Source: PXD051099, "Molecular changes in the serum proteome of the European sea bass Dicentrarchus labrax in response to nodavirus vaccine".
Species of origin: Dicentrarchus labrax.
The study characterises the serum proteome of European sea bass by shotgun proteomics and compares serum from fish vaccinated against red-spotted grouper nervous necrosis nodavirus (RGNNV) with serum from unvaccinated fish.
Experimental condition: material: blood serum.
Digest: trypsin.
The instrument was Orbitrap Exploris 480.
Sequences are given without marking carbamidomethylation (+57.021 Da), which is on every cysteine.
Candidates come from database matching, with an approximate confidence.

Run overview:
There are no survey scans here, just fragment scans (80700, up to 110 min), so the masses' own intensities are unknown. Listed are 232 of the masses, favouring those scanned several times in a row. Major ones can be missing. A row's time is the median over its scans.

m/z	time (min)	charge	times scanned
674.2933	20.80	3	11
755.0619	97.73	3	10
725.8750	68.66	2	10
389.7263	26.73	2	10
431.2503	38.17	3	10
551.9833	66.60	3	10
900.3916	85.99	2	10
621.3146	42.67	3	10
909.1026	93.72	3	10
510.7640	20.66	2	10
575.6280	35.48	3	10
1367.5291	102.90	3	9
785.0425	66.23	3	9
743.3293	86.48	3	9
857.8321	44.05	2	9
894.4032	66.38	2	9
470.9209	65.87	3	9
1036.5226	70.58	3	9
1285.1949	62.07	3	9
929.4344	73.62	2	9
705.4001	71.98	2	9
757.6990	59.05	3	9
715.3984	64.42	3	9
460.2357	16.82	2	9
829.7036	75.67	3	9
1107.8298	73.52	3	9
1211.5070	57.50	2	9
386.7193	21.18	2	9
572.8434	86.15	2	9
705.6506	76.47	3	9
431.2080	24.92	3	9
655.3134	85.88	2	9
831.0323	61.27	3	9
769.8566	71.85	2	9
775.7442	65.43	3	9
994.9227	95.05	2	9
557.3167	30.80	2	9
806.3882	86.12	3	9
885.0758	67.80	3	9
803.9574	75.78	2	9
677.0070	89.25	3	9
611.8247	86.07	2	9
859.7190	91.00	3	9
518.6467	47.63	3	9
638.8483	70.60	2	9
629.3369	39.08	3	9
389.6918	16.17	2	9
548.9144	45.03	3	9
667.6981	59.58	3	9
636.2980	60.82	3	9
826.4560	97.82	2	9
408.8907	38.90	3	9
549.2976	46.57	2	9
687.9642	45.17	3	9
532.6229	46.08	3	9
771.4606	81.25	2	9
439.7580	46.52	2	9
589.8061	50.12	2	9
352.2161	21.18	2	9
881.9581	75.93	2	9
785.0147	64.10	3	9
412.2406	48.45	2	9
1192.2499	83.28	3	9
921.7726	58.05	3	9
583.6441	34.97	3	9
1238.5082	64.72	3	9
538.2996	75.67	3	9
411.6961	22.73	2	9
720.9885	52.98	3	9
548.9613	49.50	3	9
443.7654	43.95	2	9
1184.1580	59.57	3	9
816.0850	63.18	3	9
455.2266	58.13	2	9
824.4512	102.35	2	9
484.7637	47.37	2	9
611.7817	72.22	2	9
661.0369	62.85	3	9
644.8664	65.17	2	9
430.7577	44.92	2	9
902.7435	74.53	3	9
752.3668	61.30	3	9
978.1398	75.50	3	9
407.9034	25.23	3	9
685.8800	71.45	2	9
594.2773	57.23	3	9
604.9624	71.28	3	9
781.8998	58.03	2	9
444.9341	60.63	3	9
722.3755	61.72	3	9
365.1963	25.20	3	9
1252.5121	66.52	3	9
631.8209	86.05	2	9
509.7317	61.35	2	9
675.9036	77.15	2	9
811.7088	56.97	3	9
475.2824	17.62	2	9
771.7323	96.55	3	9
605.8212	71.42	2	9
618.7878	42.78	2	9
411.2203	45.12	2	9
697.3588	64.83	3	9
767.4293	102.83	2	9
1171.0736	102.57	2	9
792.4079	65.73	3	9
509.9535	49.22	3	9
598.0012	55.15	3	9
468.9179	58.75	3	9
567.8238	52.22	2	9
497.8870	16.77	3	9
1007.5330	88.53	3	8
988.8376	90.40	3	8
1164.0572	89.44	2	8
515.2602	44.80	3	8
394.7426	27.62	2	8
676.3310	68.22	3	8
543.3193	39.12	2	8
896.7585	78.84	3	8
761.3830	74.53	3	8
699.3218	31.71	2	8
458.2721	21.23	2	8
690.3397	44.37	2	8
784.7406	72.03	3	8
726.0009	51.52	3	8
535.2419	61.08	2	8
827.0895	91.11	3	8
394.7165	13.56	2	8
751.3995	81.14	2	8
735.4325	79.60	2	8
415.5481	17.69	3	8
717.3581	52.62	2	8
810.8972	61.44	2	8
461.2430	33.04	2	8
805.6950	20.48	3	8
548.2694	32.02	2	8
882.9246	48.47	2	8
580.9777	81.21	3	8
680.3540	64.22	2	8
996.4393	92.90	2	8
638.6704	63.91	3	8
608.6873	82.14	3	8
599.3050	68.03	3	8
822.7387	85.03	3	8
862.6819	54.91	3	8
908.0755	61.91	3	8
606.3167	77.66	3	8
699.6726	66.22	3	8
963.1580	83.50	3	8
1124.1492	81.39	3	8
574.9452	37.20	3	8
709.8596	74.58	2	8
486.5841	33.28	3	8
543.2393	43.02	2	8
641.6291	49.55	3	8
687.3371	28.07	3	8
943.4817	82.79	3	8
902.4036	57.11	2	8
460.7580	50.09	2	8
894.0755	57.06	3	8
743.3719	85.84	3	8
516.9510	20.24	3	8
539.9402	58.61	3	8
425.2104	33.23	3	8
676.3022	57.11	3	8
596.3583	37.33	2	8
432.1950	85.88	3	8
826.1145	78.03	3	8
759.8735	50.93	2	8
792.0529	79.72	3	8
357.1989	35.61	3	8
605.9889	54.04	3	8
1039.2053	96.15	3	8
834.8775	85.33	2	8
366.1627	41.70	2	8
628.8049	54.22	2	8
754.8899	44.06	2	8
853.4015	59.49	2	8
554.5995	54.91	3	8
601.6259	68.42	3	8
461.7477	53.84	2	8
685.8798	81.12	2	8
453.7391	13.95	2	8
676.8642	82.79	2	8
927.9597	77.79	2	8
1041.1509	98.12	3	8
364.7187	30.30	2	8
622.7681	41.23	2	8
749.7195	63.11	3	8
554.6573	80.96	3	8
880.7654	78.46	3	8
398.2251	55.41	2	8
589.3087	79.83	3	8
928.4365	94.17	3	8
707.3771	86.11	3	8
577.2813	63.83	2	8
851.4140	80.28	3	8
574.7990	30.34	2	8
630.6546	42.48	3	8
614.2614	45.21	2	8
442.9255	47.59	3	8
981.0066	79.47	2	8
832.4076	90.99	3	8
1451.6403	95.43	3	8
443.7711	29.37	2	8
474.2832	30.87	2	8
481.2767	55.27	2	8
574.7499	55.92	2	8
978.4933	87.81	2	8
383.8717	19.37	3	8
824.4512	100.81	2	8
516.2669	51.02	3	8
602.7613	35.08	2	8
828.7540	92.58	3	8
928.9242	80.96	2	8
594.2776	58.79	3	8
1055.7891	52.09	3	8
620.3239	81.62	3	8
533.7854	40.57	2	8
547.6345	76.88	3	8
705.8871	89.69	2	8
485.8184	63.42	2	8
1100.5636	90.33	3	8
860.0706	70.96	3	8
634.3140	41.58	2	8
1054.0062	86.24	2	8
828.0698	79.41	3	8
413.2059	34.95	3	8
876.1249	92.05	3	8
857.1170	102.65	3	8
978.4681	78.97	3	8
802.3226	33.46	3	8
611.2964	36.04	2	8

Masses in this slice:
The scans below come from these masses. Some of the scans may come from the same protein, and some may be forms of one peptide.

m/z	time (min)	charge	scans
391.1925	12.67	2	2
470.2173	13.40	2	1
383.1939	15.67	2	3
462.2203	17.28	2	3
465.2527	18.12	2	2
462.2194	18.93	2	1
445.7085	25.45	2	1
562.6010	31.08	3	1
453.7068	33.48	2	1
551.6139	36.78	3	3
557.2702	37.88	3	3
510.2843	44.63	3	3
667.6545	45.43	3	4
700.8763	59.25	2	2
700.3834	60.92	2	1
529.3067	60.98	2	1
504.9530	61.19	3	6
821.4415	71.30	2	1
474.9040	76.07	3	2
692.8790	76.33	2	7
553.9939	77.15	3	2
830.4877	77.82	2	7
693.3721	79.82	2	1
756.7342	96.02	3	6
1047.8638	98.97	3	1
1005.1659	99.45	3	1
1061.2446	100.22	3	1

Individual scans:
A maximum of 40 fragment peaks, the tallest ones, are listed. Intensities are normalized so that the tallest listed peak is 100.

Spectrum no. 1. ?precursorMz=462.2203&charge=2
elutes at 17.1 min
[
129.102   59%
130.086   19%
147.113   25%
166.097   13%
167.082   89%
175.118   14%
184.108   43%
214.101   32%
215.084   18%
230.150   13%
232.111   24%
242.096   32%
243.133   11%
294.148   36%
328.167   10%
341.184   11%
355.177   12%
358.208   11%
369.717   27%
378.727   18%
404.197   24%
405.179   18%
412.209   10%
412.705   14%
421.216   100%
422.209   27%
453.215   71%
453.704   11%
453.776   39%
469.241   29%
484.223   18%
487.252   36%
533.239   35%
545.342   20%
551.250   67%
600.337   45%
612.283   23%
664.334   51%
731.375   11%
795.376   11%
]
Sequences that fit:
- QMIEQM[+15.9949]K: confident
Source protein: Serpin peptidase inhibitor, clade G (C1 inhibitor), member 1 (serping1, A0A8C4IUI1)
Annotated peaks: {"147.113": "y1 +K", "294.148": "y2 +M[+15.9949]", "422.209": "y3 +Q", "551.250": "y4 +E", "664.334": "y5 +I", "795.376": "y6 +M", "129.102": "y1-H2O", "130.086": "y1-NH3", "230.150": "y2-CH4SO", "358.208": "y3-CH4SO", "404.197": "y3-H2O", "405.179": "y3-NH3", "487.252": "y4-CH4SO", "533.239": "y4-H2O", "600.337": "y5-CH4SO", "731.375": "y6-CH4SO", "242.096": "b2-H2O", "355.177": "b3-H2O", "484.223": "b4-H2O", "612.283": "b5-H2O", "232.111": "a2", "453.215": "precursor-H2O++", "453.704": "precursor-NH3++", "243.133": "IE internal"}

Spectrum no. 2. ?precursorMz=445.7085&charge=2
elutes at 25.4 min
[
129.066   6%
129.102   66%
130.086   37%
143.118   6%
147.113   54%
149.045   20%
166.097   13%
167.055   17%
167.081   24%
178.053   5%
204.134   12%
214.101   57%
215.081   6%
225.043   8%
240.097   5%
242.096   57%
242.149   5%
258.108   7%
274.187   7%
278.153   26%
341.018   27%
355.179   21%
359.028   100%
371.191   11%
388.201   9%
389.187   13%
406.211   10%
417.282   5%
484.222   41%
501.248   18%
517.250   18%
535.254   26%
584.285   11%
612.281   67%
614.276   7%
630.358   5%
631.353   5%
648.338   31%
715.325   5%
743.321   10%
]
Sequences that fit:
- [-17.0265]-QMIEQMK: confident
Source protein: Serpin peptidase inhibitor, clade G (C1 inhibitor), member 1 (serping1, A0A8C4IUI1)
Annotated peaks: {"147.113": "y1 +K", "278.153": "y2 +M", "406.211": "y3 +Q", "535.254": "y4 +E", "648.338": "y5 +I", "129.102": "y1-H2O", "130.086": "y1-NH3", "388.201": "y3-H2O", "389.187": "y3-NH3", "371.191": "IEQ internal"}

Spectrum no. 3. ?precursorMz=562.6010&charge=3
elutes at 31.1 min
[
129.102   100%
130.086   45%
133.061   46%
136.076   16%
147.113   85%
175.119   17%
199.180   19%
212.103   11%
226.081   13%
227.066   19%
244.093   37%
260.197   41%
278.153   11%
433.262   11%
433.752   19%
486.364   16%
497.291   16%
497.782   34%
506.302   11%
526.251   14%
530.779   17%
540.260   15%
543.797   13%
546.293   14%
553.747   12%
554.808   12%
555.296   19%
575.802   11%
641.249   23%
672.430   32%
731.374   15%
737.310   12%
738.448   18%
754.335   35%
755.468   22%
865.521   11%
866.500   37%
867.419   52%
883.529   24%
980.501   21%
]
Sequences that fit:
- M[+15.9949]TDTAVKQM[+15.9949]IEQMK: possible
Source protein: Serpin peptidase inhibitor, clade G (C1 inhibitor), member 1 (serping1, A0A8C4IUI1), if the peptide is right
Annotated peaks: {"147.113": "y1 +K", "278.153": "y2 +M", "575.802": "y9++", "129.102": "y1-H2O", "130.086": "y1-NH3", "731.374": "y6-CH4SO"}

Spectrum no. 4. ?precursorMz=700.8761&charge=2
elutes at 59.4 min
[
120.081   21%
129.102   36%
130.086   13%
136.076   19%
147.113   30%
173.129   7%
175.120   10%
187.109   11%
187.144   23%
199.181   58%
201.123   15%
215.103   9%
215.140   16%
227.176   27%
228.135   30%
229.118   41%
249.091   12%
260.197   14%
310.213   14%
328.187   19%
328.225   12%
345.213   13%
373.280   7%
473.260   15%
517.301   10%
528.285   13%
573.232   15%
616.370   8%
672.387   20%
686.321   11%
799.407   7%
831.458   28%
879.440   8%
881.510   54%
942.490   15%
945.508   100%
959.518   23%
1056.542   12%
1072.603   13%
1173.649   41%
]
Sequences that fit:
- LDVQPDM[+15.9949]NVLLK: confident
Source protein: Serpin peptidase inhibitor, clade G (C1 inhibitor), member 1 (serping1, A0A8C4IUI1)
Annotated peaks: {"147.113": "y1 +K", "260.197": "y2 +L", "373.280": "y3 +L", "945.508": "y8", "473.260": "y8++", "229.118": "b2 +LD", "328.187": "b3 +V", "129.102": "y1-H2O", "130.086": "y1-NH3", "881.510": "y8-CH4SO", "1056.542": "y9-NH3", "528.285": "y9-H2O++", "201.123": "a2", "573.232": "PDM[+15.9949]NV internal", "686.321": "PDM[+15.9949]NVL internal"}
Probably co-isolated: IITLQSQVEQLK/2 at m/z 700.41, with b2 227.176, b3 328.225, y4 517.301, y5 616.370, y7 831.458, y8 959.518, y9 1072.603, y10 1173.649

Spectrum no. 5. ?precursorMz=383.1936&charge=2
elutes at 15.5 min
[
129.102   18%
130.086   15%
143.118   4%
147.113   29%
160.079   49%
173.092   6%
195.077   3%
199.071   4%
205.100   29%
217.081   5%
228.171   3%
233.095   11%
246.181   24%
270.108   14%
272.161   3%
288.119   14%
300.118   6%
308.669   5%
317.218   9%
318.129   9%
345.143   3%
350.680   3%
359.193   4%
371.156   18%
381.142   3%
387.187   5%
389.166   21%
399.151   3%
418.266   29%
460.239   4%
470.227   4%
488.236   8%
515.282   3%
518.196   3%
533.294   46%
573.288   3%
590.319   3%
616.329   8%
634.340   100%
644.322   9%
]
Sequences that fit:
- MTDTAVK: confident
Source protein: Serpin peptidase inhibitor, clade G (C1 inhibitor), member 1 (serping1, A0A8C4IUI1)
Annotated peaks: {"147.113": "y1 +K", "246.181": "y2 +V", "317.218": "y3 +A", "418.266": "y4 +T", "533.294": "y5 +D", "634.340": "y6 +T", "233.095": "b2 +MT", "129.102": "y1-H2O", "130.086": "y1-NH3", "228.171": "y2-H2O", "515.282": "y5-H2O", "616.329": "y6-H2O", "308.669": "y6-H2O++", "205.100": "a2", "173.092": "TA internal", "199.071": "TD-H2O internal", "217.081": "TD internal", "270.108": "DTA-H2O internal", "272.161": "TAV internal", "288.119": "DTA internal", "300.118": "TDT-H2O internal", "318.129": "TDT internal", "387.187": "DTAV internal", "389.166": "TDTA internal"}

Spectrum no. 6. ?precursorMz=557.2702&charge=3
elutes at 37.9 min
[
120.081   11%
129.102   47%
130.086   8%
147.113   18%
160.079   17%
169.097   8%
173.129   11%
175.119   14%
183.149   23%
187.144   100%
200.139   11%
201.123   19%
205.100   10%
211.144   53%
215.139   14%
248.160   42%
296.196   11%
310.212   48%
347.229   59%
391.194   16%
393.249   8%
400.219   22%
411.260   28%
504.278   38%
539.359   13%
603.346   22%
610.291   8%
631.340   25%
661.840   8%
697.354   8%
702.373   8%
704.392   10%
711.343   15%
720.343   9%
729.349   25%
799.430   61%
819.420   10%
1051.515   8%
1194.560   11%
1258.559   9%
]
Sequences that fit:
- MTDTAVKQM[+15.9949]IEQMK: possible
- MTDTAVKQMIEQM[+15.9949]K: unlikely
Positional isomers that this scan does not fully resolve.
Source protein: Serpin peptidase inhibitor, clade G (C1 inhibitor), member 1 (serping1, A0A8C4IUI1), if the peptide is right
Annotated peaks, assuming the first: {"147.113": "y1 +K", "1051.515": "y8", "661.840": "y11++ +TAV", "129.102": "y1-H2O", "130.086": "y1-NH3", "729.349": "b7-H2O", "205.100": "a2"}
Probably co-isolated: TIAKYEM[+15.9949]DTVLSER/3 at m/z 557.95, with y1 175.119, b2 215.139, y3 391.194, y4 504.278, y5 603.346, y6 704.392, y7 819.420, y10 1258.559

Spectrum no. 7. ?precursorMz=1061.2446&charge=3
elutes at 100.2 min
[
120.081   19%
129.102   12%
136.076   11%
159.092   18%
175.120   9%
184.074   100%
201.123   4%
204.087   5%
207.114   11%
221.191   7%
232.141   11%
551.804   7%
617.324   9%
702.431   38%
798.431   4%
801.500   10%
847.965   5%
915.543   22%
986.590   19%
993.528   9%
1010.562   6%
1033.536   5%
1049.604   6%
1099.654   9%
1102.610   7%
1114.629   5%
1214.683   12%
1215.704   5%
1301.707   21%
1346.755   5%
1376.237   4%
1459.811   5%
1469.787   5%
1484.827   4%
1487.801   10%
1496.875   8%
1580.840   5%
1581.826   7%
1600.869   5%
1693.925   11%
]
Sequences that fit:
- SFPSFSALRPFVMLLWSDLANVPLFIGR isolated at M+1: probable
Source protein: Serpin peptidase inhibitor, clade G (C1 inhibitor), member 1 (serping1, A0A8C4IUI1)
Annotated peaks: {"175.120": "y1 +R", "232.141": "y2 +G", "702.431": "y6", "801.500": "y7 +V", "915.543": "y8 +N", "986.590": "y9 +A", "1099.654": "y10 +L", "1214.683": "y11 +D", "1301.707": "y12 +S", "1487.801": "y13 +W", "1600.869": "y14 +L", "993.528": "b9", "1580.840": "b14", "1693.925": "b15 +L", "1469.787": "y13-H2O", "207.114": "a2", "120.081": "immonium F", "159.092": "immonium W"}

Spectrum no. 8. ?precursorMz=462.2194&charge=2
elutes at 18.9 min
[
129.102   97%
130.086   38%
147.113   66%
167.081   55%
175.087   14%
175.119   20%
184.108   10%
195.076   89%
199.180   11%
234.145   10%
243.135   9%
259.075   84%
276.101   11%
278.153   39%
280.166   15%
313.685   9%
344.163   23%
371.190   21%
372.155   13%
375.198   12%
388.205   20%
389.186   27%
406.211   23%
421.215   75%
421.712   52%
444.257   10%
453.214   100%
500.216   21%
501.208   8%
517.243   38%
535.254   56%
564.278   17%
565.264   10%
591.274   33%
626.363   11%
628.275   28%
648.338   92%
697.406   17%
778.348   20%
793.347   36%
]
Against scan 2, this peptide measures about 33.02 Da heavier. Recurring here: that scan's y1, y2, y3, y4 and y5.
Sequences that fit:
- QM[+15.9949]IEQMK: confident
Source protein: Serpin peptidase inhibitor, clade G (C1 inhibitor), member 1 (serping1, A0A8C4IUI1)
Annotated peaks: {"147.113": "y1 +K", "278.153": "y2 +M", "406.211": "y3 +Q", "535.254": "y4 +E", "648.338": "y5 +I", "276.101": "b2 +QM[+15.9949]", "389.186": "b3 +I", "129.102": "y1-H2O", "130.086": "y1-NH3", "517.243": "y4-H2O", "778.348": "y6-NH3", "259.075": "b2-NH3", "372.155": "b3-NH3", "500.216": "b4-H2O", "628.275": "b5-H2O", "453.214": "precursor-H2O++", "243.135": "IE internal", "371.190": "IEQ internal"}

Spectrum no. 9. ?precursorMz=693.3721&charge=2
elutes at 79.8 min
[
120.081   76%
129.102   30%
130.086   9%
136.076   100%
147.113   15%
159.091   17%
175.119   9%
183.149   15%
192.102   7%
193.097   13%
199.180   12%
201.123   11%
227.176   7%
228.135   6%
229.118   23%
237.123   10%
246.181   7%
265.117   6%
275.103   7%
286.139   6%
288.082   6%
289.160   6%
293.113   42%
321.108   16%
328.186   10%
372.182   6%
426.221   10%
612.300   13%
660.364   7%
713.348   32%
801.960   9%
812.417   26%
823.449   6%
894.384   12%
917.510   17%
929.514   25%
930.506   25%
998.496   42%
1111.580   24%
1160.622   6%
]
Sequences that fit:
- LDVQ[+0.9840]PDMNVLLK: possible
- LDVQPDMN[+0.9840]VLLK: unlikely
Positional isomers that this scan does not fully resolve.
Source protein: Serpin peptidase inhibitor, clade G (C1 inhibitor), member 1 (serping1, A0A8C4IUI1), if the peptide is right
Annotated peaks, assuming the first: {"147.113": "y1 +K", "929.514": "y8", "229.118": "b2 +LD", "328.186": "b3 +V", "129.102": "y1-H2O", "130.086": "y1-NH3", "201.123": "a2"}

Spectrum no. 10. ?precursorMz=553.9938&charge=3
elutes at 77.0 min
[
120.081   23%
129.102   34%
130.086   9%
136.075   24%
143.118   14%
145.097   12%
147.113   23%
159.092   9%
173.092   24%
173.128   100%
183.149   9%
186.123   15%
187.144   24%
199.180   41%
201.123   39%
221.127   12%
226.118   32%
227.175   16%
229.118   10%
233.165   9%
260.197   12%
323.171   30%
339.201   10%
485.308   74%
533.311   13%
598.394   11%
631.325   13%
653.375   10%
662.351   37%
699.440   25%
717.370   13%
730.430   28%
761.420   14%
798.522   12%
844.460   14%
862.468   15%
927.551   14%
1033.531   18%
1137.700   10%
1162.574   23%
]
Sequences that fit:
- TVPPQPLEVTLPQIK: confident
Source protein: Serpin peptidase inhibitor, clade G (C1 inhibitor), member 1 (serping1, A0A8C4IUI1)
Annotated peaks: {"147.113": "y1 +K", "260.197": "y2 +I", "485.308": "y4 +PQ", "598.394": "y5 +L", "699.440": "y6 +T", "927.551": "y8 +EV", "1137.700": "y10 +PL", "730.430": "y13++ +PPQ", "201.123": "b2 +TV", "862.468": "b8", "129.102": "y1-H2O", "130.086": "y1-NH3", "844.460": "b8-H2O", "173.128": "a2", "226.118": "PQ internal", "229.118": "EV internal", "323.171": "PPQ internal", "339.201": "QPL internal", "533.311": "PPQPL internal", "662.351": "PPQPLE internal"}

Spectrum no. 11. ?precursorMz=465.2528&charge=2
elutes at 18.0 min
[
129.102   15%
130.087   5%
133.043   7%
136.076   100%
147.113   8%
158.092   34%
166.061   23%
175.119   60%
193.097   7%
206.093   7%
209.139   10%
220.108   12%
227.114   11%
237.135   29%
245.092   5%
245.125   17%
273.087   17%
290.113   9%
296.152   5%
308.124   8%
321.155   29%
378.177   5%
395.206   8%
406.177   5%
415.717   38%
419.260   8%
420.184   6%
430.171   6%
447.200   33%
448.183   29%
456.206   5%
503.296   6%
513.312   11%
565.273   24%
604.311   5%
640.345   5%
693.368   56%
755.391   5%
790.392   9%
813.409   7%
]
Sequences that fit: unidentified

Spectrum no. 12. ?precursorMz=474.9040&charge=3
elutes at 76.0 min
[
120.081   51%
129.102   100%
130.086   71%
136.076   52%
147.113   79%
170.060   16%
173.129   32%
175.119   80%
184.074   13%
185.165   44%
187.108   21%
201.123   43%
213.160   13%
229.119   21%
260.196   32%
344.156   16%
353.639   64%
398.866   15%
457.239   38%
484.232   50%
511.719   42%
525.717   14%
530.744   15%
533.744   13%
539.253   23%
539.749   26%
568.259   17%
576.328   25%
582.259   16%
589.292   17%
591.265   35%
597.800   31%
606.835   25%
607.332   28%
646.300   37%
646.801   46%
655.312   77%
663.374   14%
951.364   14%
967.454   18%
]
Compared with scan 4, the neutral mass is about 21.95 Da heavier. The peaks in common include scan 4's b2, y1 and y2. Shifted by that mass, divided by the ion's charge: that scan's y8 to 967.454, y8++ to 484.232.
Sequences that fit:
- LDVQPDMNVLLK and a calcium ion in place of two protons (+37.947 Da), position not fixed by the fragments: probable
Source protein: Serpin peptidase inhibitor, clade G (C1 inhibitor), member 1 (serping1, A0A8C4IUI1)
Annotated peaks: {"147.113": "y1 +K", "260.196": "y2 +L", "967.454": "y8", "484.232": "y8++", "597.800": "y10++ +VQ", "398.866": "y10+++", "655.312": "y11++ +D", "229.119": "b2 +LD", "951.364": "b8", "129.102": "y1-H2O", "130.086": "y1-NH3", "539.253": "y9-H2O++", "539.749": "y9-NH3++", "589.292": "y10-NH3++", "646.300": "y11-H2O++", "646.801": "y11-NH3++", "201.123": "a2", "185.165": "VL-CO internal", "213.160": "VL internal"}

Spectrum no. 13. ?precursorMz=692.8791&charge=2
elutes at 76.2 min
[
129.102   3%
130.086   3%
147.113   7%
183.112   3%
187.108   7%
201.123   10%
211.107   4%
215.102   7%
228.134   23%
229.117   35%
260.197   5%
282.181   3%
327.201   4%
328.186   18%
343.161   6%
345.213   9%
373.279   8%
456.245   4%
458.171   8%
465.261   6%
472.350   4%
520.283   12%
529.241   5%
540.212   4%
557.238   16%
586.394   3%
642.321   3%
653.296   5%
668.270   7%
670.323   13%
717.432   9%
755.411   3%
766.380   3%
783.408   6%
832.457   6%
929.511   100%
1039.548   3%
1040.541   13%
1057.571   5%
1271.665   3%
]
Against scan 4, this peptide measures about 15.99 Da lighter. Shared peaks include scan 4's b2, b3, y1, y2 and y3. Shifted by that mass, divided by the ion's charge: scan 4's y8 to 929.511, y8++ to 465.261.
Sequences that fit:
- LDVQPDMNVLLK: confident
Source protein: Serpin peptidase inhibitor, clade G (C1 inhibitor), member 1 (serping1, A0A8C4IUI1)
Annotated peaks: {"147.113": "y1 +K", "260.197": "y2 +L", "373.279": "y3 +L", "472.350": "y4 +V", "586.394": "y5 +N", "717.432": "y6 +M", "832.457": "y7 +D", "929.511": "y8 +P", "465.261": "y8++", "1057.571": "y9 +Q", "1271.665": "y11 +DV", "229.117": "b2 +LD", "328.186": "b3 +V", "456.245": "b4 +Q", "129.102": "y1-H2O", "130.086": "y1-NH3", "1040.541": "y9-NH3", "520.283": "y9-H2O++", "211.107": "b2-H2O", "201.123": "a2", "187.108": "DV-CO internal", "215.102": "DV internal", "228.134": "VQ internal", "327.201": "NVL internal", "343.161": "DVQ internal", "458.171": "PDMN internal", "557.238": "PDMNV internal", "670.323": "PDMNVL internal"}

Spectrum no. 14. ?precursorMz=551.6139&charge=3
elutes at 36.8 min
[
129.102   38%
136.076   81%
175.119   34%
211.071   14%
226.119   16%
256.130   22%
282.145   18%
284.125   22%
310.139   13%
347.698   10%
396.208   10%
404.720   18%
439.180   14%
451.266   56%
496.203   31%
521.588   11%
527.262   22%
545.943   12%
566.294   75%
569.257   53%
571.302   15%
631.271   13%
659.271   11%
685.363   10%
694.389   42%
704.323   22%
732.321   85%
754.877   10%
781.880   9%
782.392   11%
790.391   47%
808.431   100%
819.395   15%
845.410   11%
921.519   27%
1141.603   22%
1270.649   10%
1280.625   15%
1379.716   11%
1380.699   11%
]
Sequences that fit: no confident match

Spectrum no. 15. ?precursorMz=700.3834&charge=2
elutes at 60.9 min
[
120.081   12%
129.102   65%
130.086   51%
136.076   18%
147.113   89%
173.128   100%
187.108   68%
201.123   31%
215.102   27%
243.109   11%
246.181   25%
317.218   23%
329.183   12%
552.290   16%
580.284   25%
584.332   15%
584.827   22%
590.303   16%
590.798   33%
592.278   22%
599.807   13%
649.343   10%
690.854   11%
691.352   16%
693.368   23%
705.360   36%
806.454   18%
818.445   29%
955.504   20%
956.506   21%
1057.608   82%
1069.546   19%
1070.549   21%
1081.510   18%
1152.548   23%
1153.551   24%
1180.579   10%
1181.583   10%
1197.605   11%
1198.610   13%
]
Sequences that fit:
- DVQPDMNVLLKK: possible
Source protein: Serpin peptidase inhibitor, clade G (C1 inhibitor), member 1 (serping1, A0A8C4IUI1), if the peptide is right
Annotated peaks: {"147.113": "y1 +K", "1057.608": "y9", "215.102": "b2 +DV", "129.102": "y1-H2O", "130.086": "y1-NH3", "584.332": "y10-H2O++", "584.827": "y10-NH3++", "187.108": "a2"}

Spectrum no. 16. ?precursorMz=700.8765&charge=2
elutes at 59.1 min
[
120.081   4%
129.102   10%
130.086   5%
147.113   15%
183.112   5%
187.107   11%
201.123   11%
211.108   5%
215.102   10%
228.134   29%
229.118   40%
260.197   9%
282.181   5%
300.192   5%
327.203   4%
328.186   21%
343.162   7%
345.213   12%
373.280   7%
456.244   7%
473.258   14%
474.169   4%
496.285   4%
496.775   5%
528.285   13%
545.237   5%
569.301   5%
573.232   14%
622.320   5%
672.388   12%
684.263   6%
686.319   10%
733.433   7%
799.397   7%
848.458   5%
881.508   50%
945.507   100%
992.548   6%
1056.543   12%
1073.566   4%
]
Same precursor as scan 4 and at about the same time. Recurring here: scan 4's b2, b3, y1, y2, y3, y8 and y8++.
Sequences that fit:
- LDVQPDM[+15.9949]NVLLK: confident
Source protein: Serpin peptidase inhibitor, clade G (C1 inhibitor), member 1 (serping1, A0A8C4IUI1)
Annotated peaks: {"147.113": "y1 +K", "260.197": "y2 +L", "373.280": "y3 +L", "733.433": "y6 +M[+15.9949]NV", "848.458": "y7 +D", "945.507": "y8 +P", "473.258": "y8++", "1073.566": "y9 +Q", "229.118": "b2 +LD", "328.186": "b3 +V", "456.244": "b4 +Q", "129.102": "y1-H2O", "130.086": "y1-NH3", "881.508": "y8-CH4SO", "1056.543": "y9-NH3", "528.285": "y9-H2O++", "211.108": "b2-H2O", "201.123": "a2", "300.192": "a3", "187.107": "DV-CO internal", "215.102": "DV internal", "228.134": "VQ internal", "327.203": "NVL internal", "343.162": "DVQ internal", "474.169": "PDM[+15.9949]N internal", "573.232": "PDM[+15.9949]NV internal", "686.319": "PDM[+15.9949]NVL internal"}

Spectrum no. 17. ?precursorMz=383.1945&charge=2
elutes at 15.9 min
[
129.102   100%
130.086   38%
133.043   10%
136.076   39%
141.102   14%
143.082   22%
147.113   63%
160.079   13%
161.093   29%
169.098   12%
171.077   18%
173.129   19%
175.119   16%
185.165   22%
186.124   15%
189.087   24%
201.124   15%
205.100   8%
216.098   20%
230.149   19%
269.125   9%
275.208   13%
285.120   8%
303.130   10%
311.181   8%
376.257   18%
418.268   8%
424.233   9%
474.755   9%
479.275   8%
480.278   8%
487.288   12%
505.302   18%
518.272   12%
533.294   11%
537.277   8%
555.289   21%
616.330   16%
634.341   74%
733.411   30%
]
The same precursor as scan 5 and at about the same time. Recurring here: scan 5's y1, y4, y5 and y6.
Sequences that fit:
- MTDTAVK: confident
Source protein: Serpin peptidase inhibitor, clade G (C1 inhibitor), member 1 (serping1, A0A8C4IUI1)
Annotated peaks: {"147.113": "y1 +K", "418.268": "y4 +TAV", "533.294": "y5 +D", "634.341": "y6 +T", "129.102": "y1-H2O", "130.086": "y1-NH3", "201.124": "y4-NH3++", "616.330": "y6-H2O", "205.100": "a2"}

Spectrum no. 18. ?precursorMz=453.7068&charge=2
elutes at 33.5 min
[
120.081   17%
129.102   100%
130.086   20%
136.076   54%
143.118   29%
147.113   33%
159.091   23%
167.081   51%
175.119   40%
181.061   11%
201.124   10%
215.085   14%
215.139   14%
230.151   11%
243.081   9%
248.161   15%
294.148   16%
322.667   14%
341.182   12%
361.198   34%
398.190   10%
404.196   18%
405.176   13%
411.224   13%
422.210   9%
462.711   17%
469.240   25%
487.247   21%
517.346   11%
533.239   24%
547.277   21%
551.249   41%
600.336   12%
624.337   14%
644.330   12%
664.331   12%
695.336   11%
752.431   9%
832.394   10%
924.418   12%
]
Relative to scan 2, this peptide measures about 16.00 Da heavier. Shared peaks include that scan's y1. Moved by the same mass: that scan's y2 to 294.148, y3 to 422.210, y4 to 551.249, y5 to 664.331.
Sequences that fit:
- [-17.0265]-QMIEQM[+15.9949]K: confident
Source protein: Serpin peptidase inhibitor, clade G (C1 inhibitor), member 1 (serping1, A0A8C4IUI1)
Annotated peaks: {"147.113": "y1 +K", "294.148": "y2 +M[+15.9949]", "422.210": "y3 +Q", "551.249": "y4 +E", "664.331": "y5 +I", "398.190": "y6++ +M", "243.081": "b2 +[-17.0265]-QM", "129.102": "y1-H2O", "130.086": "y1-NH3", "230.151": "y2-CH4SO", "404.196": "y3-H2O", "405.176": "y3-NH3", "533.239": "y4-H2O", "600.336": "y5-CH4SO", "215.085": "a2"}

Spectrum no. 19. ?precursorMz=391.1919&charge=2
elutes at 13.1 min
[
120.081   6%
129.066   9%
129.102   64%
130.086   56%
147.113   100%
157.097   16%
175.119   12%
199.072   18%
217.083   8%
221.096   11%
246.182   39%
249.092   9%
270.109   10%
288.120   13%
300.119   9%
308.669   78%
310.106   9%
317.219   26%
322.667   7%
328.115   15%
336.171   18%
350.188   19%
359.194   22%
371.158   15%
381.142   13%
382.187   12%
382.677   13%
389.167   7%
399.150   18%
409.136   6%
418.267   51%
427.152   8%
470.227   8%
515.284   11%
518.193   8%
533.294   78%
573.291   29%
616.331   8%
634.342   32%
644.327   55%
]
Against scan 17, the neutral mass is about 15.99 Da heavier. The peaks in common include scan 17's y1, y4, y5 and y6.
Sequences that fit:
- M[+15.9949]TDTAVK: confident
Source protein: Serpin peptidase inhibitor, clade G (C1 inhibitor), member 1 (serping1, A0A8C4IUI1)
Annotated peaks: {"147.113": "y1 +K", "246.182": "y2 +V", "317.219": "y3 +A", "418.267": "y4 +T", "533.294": "y5 +D", "634.342": "y6 +T", "249.092": "b2 +M[+15.9949]T", "129.102": "y1-H2O", "130.086": "y1-NH3", "515.284": "y5-H2O", "616.331": "y6-H2O", "308.669": "y6-H2O++", "300.119": "b3-CH4SO", "518.193": "b5-H2O", "221.096": "a2", "359.194": "precursor-CH4SO++", "382.187": "precursor-H2O++", "382.677": "precursor-NH3++", "199.072": "TD-H2O internal", "217.083": "TD internal", "270.109": "DTA-H2O internal", "288.120": "DTA internal", "389.167": "TDTA internal"}

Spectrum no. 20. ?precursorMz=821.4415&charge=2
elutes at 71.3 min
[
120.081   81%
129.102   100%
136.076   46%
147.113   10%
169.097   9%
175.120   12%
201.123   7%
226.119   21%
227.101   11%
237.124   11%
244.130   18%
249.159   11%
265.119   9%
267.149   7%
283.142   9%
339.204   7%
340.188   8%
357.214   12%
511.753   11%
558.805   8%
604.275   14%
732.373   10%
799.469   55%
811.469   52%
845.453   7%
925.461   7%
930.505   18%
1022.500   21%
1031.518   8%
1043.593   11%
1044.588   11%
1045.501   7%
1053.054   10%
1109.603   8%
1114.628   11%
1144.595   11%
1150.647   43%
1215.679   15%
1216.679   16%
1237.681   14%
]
Sequences that fit: unassigned

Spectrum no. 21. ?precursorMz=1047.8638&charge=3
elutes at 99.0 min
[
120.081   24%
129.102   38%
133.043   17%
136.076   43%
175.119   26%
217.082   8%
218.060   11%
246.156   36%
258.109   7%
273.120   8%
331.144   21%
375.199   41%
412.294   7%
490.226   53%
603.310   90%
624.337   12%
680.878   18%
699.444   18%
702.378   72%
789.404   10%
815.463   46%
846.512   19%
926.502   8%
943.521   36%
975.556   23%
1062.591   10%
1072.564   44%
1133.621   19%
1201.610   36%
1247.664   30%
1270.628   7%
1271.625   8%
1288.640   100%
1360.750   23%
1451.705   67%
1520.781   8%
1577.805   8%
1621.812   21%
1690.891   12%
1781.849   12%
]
Sequences that fit:
- KLGLSSLFESANLCGLYSEEQLVLDEAR: confident
Source protein: Serpin peptidase inhibitor, clade G (C1 inhibitor), member 1 (serping1, A0A8C4IUI1)
Annotated peaks: {"175.119": "y1 +R", "246.156": "y2 +A", "375.199": "y3 +E", "490.226": "y4 +D", "603.310": "y5 +L", "702.378": "y6 +V", "815.463": "y7 +L", "943.521": "y8 +Q", "1072.564": "y9 +E", "1201.610": "y10 +E", "1288.640": "y11 +S", "1451.705": "y12 +Y", "1621.812": "y14 +GL", "1781.849": "y15 +C", "412.294": "b4", "699.444": "b7 +SSL", "846.512": "b8 +F", "975.556": "b9 +E", "1062.591": "b10 +S", "1133.621": "b11 +A", "1247.664": "b12 +N", "624.337": "b12++", "1360.750": "b13 +L", "680.878": "b13++", "1520.781": "b14 +C", "1577.805": "b15 +G", "789.404": "b15++", "1690.891": "b16 +L", "926.502": "y8-NH3", "1270.628": "y11-H2O", "1271.625": "y11-NH3", "217.082": "ES internal", "218.060": "CG internal", "258.109": "EQ internal", "273.120": "SAN internal", "331.144": "LCG internal", "120.081": "immonium F", "133.043": "immonium C(cam)", "136.076": "immonium Y"}

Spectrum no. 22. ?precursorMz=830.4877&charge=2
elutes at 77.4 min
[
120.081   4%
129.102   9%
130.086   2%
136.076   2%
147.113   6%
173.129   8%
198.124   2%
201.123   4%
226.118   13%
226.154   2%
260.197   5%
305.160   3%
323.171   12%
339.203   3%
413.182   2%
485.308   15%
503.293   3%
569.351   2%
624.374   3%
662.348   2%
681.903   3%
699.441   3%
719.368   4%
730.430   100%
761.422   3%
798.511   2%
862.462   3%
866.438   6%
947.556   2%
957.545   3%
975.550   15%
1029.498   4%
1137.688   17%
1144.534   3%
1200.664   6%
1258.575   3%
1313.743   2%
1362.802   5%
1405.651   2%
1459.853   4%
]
The same neutral mass as scan 10, in a different charge state and at about the same time. The peaks in common include that scan's b2, b8, y1, y2, y4, y6, y10 and y13++.
Sequences that fit:
- TVPPQPLEVTLPQIK: confident
Source protein: Serpin peptidase inhibitor, clade G (C1 inhibitor), member 1 (serping1, A0A8C4IUI1)
Annotated peaks: {"147.113": "y1 +K", "260.197": "y2 +I", "485.308": "y4 +PQ", "699.441": "y6 +TL", "798.511": "y7 +V", "1137.688": "y10 +PLE", "569.351": "y10++", "1362.802": "y12 +PQ", "681.903": "y12++", "1459.853": "y13 +P", "730.430": "y13++", "201.123": "b2 +TV", "862.462": "b8", "129.102": "y1-H2O", "130.086": "y1-NH3", "624.374": "y11-H2O++", "173.129": "a2", "198.124": "PQ-CO internal", "226.118": "PQ internal", "323.171": "PPQ internal", "339.203": "QPL internal", "662.348": "PPQPLE internal"}
Probably co-isolated: KPWEVTVDKFNDYFTDLNTR/3 at m/z 830.08, with b2 226.154, y4 503.293, y6 719.368, y7 866.438, y8 1029.498, y9 1144.534, y10 1258.575

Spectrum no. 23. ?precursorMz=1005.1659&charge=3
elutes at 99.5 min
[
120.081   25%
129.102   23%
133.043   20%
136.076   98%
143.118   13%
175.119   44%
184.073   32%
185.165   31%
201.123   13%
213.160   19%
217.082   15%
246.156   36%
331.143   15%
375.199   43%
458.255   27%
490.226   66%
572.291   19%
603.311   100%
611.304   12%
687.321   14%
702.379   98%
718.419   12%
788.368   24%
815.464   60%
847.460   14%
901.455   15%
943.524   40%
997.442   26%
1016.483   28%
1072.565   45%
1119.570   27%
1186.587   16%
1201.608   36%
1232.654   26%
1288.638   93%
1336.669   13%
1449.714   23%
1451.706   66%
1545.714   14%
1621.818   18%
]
Compared with scan 21, this peptide measures about 128.09 Da lighter. Recurring here: that scan's y6, y7, y8, y9, y10, y11, y12 and y14. Moved by the same mass: scan 21's b8 to 718.419 (b7 here), b9 to 847.460 (b8 here), b12 to 1119.570 (b11 here), b13 to 1232.654 (b12 here), b15 to 1449.714 (b14 here).
Sequences that fit:
- LGLSSLFESANLCGLYSEEQLVLDEAR: confident
Source protein: Serpin peptidase inhibitor, clade G (C1 inhibitor), member 1 (serping1, A0A8C4IUI1)
Annotated peaks: {"175.119": "y1 +R", "246.156": "y2 +A", "375.199": "y3 +E", "490.226": "y4 +D", "603.311": "y5 +L", "702.379": "y6 +V", "815.464": "y7 +L", "943.524": "y8 +Q", "1072.565": "y9 +E", "1201.608": "y10 +E", "1288.638": "y11 +S", "1451.706": "y12 +Y", "1621.818": "y14 +GL", "718.419": "b7", "847.460": "b8 +E", "1119.570": "b11 +SAN", "1232.654": "b12 +L", "1449.714": "b14 +CG", "143.118": "a2", "185.165": "LV-CO internal", "201.123": "LS internal", "213.160": "LV internal", "217.082": "ES internal", "331.143": "LCG internal", "120.081": "immonium F", "133.043": "immonium C(cam)", "136.076": "immonium Y"}

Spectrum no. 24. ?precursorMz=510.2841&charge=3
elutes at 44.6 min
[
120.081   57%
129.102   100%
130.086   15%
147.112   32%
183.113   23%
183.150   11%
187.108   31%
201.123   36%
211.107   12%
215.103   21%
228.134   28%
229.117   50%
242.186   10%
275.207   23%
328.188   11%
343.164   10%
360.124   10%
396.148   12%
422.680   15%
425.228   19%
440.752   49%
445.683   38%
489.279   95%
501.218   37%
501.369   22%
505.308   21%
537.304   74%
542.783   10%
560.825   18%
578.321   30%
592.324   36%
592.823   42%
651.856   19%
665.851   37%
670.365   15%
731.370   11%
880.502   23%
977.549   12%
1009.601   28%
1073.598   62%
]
Against scan 16, this peptide measures about 128.09 Da heavier. Recurring here: that scan's b2, b3 and y1. Shifted by that mass, divided by the ion's charge: that scan's y8 to 1073.598 (y9 here), y8++ to 537.304 (y9++ here).
Sequences that fit:
- LDVQPDM[+15.9949]NVLLKK: confident
Source protein: Serpin peptidase inhibitor, clade G (C1 inhibitor), member 1 (serping1, A0A8C4IUI1)
Annotated peaks: {"147.112": "y1 +K", "275.207": "y2 +K", "1073.598": "y9", "537.304": "y9++", "229.117": "b2 +LD", "328.188": "b3 +V", "129.102": "y1-H2O", "130.086": "y1-NH3", "1009.601": "y9-CH4SO", "505.308": "y9-CH4SO++", "592.324": "y10-H2O++", "592.823": "y10-NH3++", "211.107": "b2-H2O", "201.123": "a2", "360.124": "PDM[+15.9949] internal"}

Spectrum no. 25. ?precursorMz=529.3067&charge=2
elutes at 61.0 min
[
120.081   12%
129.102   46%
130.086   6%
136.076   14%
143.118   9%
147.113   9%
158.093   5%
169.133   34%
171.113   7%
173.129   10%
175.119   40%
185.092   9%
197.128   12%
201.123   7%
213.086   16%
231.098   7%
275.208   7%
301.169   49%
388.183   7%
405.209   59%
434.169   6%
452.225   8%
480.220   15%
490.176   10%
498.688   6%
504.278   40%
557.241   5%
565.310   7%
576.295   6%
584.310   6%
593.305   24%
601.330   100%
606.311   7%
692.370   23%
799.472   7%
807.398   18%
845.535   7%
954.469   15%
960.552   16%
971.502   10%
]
Sequences that fit:
- PDMNVLLKK: probable
Source protein: Serpin peptidase inhibitor, clade G (C1 inhibitor), member 1 (serping1, A0A8C4IUI1)
Annotated peaks: {"147.113": "y1 +K", "275.208": "y2 +K", "845.535": "y7", "960.552": "y8 +D", "213.086": "b2 +PD", "557.241": "b5 +MNV", "129.102": "y1-H2O", "130.086": "y1-NH3", "185.092": "a2"}

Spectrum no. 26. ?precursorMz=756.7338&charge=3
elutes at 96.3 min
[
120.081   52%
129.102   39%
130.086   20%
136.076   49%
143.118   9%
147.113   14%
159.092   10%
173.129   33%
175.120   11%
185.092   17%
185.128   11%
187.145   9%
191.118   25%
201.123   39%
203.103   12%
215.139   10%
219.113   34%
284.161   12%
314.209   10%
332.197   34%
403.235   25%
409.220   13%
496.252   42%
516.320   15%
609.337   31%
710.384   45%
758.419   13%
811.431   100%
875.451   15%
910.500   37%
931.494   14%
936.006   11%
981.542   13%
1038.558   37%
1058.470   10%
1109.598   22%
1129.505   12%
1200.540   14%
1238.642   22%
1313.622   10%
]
Sequences that fit:
- AFLALTEQGVEAGAVTTLSFSR: confident
Source protein: Serpin peptidase inhibitor, clade G (C1 inhibitor), member 1 (serping1, A0A8C4IUI1)
Annotated peaks: {"175.120": "y1 +R", "409.220": "y3 +FS", "496.252": "y4 +S", "609.337": "y5 +L", "710.384": "y6 +T", "811.431": "y7 +T", "910.500": "y8 +V", "981.542": "y9 +A", "1038.558": "y10 +G", "1109.598": "y11 +A", "1238.642": "y12 +E", "219.113": "b2 +AF", "332.197": "b3 +L", "403.235": "b4 +A", "516.320": "b5 +L", "931.494": "b9", "191.118": "a2", "173.129": "VT-CO internal", "185.092": "TT-H2O internal", "185.128": "LA internal", "187.145": "LT-CO internal", "201.123": "VT internal", "203.103": "TT internal", "215.139": "LT internal", "120.081": "immonium F"}

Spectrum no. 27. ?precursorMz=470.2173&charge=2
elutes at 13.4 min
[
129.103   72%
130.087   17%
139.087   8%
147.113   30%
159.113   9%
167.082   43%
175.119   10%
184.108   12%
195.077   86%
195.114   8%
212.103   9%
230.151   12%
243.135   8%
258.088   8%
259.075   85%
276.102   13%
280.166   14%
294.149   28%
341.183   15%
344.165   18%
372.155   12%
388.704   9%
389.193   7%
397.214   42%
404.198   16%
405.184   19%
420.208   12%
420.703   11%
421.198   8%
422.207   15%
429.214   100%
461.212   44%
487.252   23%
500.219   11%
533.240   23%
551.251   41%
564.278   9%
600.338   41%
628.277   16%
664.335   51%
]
Compared with scan 1, the neutral mass is about 15.99 Da heavier. Shared peaks include that scan's y1, y2, y3, y4 and y5.
Sequences that fit:
- QM[+15.9949]IEQM[+15.9949]K: confident
Source protein: Serpin peptidase inhibitor, clade G (C1 inhibitor), member 1 (serping1, A0A8C4IUI1)
Annotated peaks: {"147.113": "y1 +K", "294.149": "y2 +M[+15.9949]", "422.207": "y3 +Q", "551.251": "y4 +E", "664.335": "y5 +I", "276.102": "b2 +QM[+15.9949]", "129.103": "y1-H2O", "130.087": "y1-NH3", "230.151": "y2-CH4SO", "404.198": "y3-H2O", "405.184": "y3-NH3", "487.252": "y4-CH4SO", "533.240": "y4-H2O", "600.338": "y5-CH4SO", "212.103": "b2-CH4SO", "258.088": "b2-H2O", "259.075": "b2-NH3", "372.155": "b3-NH3", "500.219": "b4-H2O", "628.277": "b5-H2O", "461.212": "precursor-H2O++", "243.135": "IE internal"}

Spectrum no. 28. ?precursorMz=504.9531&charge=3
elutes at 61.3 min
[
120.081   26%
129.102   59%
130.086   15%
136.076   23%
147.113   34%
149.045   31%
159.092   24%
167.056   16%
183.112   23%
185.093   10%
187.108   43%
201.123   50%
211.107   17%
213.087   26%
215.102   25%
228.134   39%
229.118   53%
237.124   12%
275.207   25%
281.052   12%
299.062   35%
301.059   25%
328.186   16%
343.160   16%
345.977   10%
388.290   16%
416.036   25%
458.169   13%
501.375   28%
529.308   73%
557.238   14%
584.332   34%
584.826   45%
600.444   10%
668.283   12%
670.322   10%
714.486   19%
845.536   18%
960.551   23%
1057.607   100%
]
Relative to scan 24, the neutral mass is about 15.99 Da lighter. Recurring here: scan 24's b2, b3, y1 and y2. Shifted by that mass, divided by the ion's charge: that scan's y9 to 1057.607, y9++ to 529.308.
Sequences that fit:
- LDVQPDMNVLLKK: confident
Source protein: Serpin peptidase inhibitor, clade G (C1 inhibitor), member 1 (serping1, A0A8C4IUI1)
Annotated peaks: {"147.113": "y1 +K", "275.207": "y2 +K", "388.290": "y3 +L", "501.375": "y4 +L", "600.444": "y5 +V", "714.486": "y6 +N", "845.536": "y7 +M", "960.551": "y8 +D", "1057.607": "y9 +P", "529.308": "y9++", "229.118": "b2 +LD", "328.186": "b3 +V", "129.102": "y1-H2O", "130.086": "y1-NH3", "584.332": "y10-H2O++", "584.826": "y10-NH3++", "211.107": "b2-H2O", "201.123": "a2", "185.093": "PD-CO internal", "187.108": "DV-CO internal", "213.087": "PD internal", "215.102": "DV internal", "228.134": "VQ internal", "343.160": "DVQ internal", "458.169": "PDMN internal", "557.238": "PDMNV internal", "670.322": "PDMNVL internal"}

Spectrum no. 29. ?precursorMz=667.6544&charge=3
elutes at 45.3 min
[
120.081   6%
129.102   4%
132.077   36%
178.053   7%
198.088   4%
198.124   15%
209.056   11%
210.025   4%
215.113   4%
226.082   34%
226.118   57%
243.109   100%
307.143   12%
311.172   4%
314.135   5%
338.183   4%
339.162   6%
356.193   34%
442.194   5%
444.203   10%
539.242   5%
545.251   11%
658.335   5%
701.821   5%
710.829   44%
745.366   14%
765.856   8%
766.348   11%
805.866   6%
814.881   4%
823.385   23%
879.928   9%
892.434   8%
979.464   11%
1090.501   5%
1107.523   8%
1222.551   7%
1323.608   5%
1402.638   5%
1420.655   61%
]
Sequences that fit:
- NQLPQPTDQSFSLTHCK: likely
Annotated peaks: {"307.143": "y2 +CK", "444.203": "y3 +H", "545.251": "y4 +T", "658.335": "y5 +L", "745.366": "y6 +S", "892.434": "y7 +F", "979.464": "y8 +S", "1107.523": "y9 +Q", "1222.551": "y10 +D", "1323.608": "y11 +T", "1420.655": "y12 +P", "710.829": "y12++", "823.385": "y14++ +PQ", "879.928": "y15++ +L", "243.109": "b2 +NQ", "356.193": "b3 +L", "129.102": "y1-H2O", "1090.501": "y9-NH3", "1402.638": "y12-H2O", "701.821": "y12-H2O++", "765.856": "y13-H2O++", "766.348": "y13-NH3++", "226.082": "b2-NH3", "338.183": "b3-H2O", "215.113": "a2", "198.124": "PQ-CO internal", "226.118": "PQ internal", "314.135": "PTD internal", "442.194": "QPTD internal", "539.242": "PQPTD internal", "120.081": "immonium F"}

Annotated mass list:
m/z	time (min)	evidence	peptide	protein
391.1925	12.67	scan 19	M[+15.9949]TDTAVK	serping1
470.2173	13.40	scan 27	QM[+15.9949]IEQM[+15.9949]K	serping1
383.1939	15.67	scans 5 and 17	MTDTAVK	serping1
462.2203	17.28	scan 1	QMIEQM[+15.9949]K	serping1
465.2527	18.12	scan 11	unassigned	-
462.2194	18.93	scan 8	QM[+15.9949]IEQMK	serping1
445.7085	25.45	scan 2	[-17.0265]-QMIEQMK	serping1
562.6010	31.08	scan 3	M[+15.9949]TDTAVKQM[+15.9949]IEQMK (uncertain)	serping1, if the peptide is right
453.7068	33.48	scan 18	[-17.0265]-QMIEQM[+15.9949]K	serping1
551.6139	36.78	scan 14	unassigned	-
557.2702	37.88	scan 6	MTDTAVKQM[+15.9949]IEQMK (only a guess)	serping1, if the peptide is right
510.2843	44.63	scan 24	LDVQPDM[+15.9949]NVLLKK	serping1
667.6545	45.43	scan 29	NQLPQPTDQSFSLTHCK (uncertain)	-
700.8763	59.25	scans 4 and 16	LDVQPDM[+15.9949]NVLLK	serping1
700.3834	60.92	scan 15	DVQPDMNVLLKK (uncertain)	serping1, if the peptide is right
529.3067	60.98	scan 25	PDMNVLLKK	serping1
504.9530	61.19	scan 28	LDVQPDMNVLLKK	serping1
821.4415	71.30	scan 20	unassigned	-
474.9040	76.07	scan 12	LDVQPDMNVLLK and a calcium ion in place of two protons (+37.947 Da), position not fixed by the fragments	serping1
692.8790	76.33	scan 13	LDVQPDMNVLLK	serping1
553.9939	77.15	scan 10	TVPPQPLEVTLPQIK	serping1
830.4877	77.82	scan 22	TVPPQPLEVTLPQIK	serping1
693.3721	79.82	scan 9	LDVQ[+0.9840]PDMNVLLK (only a guess)	serping1, if the peptide is right
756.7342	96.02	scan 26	AFLALTEQGVEAGAVTTLSFSR	serping1
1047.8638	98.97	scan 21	KLGLSSLFESANLCGLYSEEQLVLDEAR	serping1
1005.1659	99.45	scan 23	LGLSSLFESANLCGLYSEEQLVLDEAR	serping1
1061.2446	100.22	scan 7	SFPSFSALRPFVMLLWSDLANVPLFIGR isolated at M+1	serping1

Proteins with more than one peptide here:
- Scans 1, 2, 4, 5, 7, 8, 10, 12, 13, 16, 17, 18, 19, 21, 22, 23, 24, 25, 26, 27 and 28: 10 peptides of Serpin peptidase inhibitor, clade G (C1 inhibitor), member 1 (serping1, A0A8C4IUI1). These scans cover residues 474-542 and 545-594 of its 598 residues. Scans 3, 6, 9 and 15 may belong here too.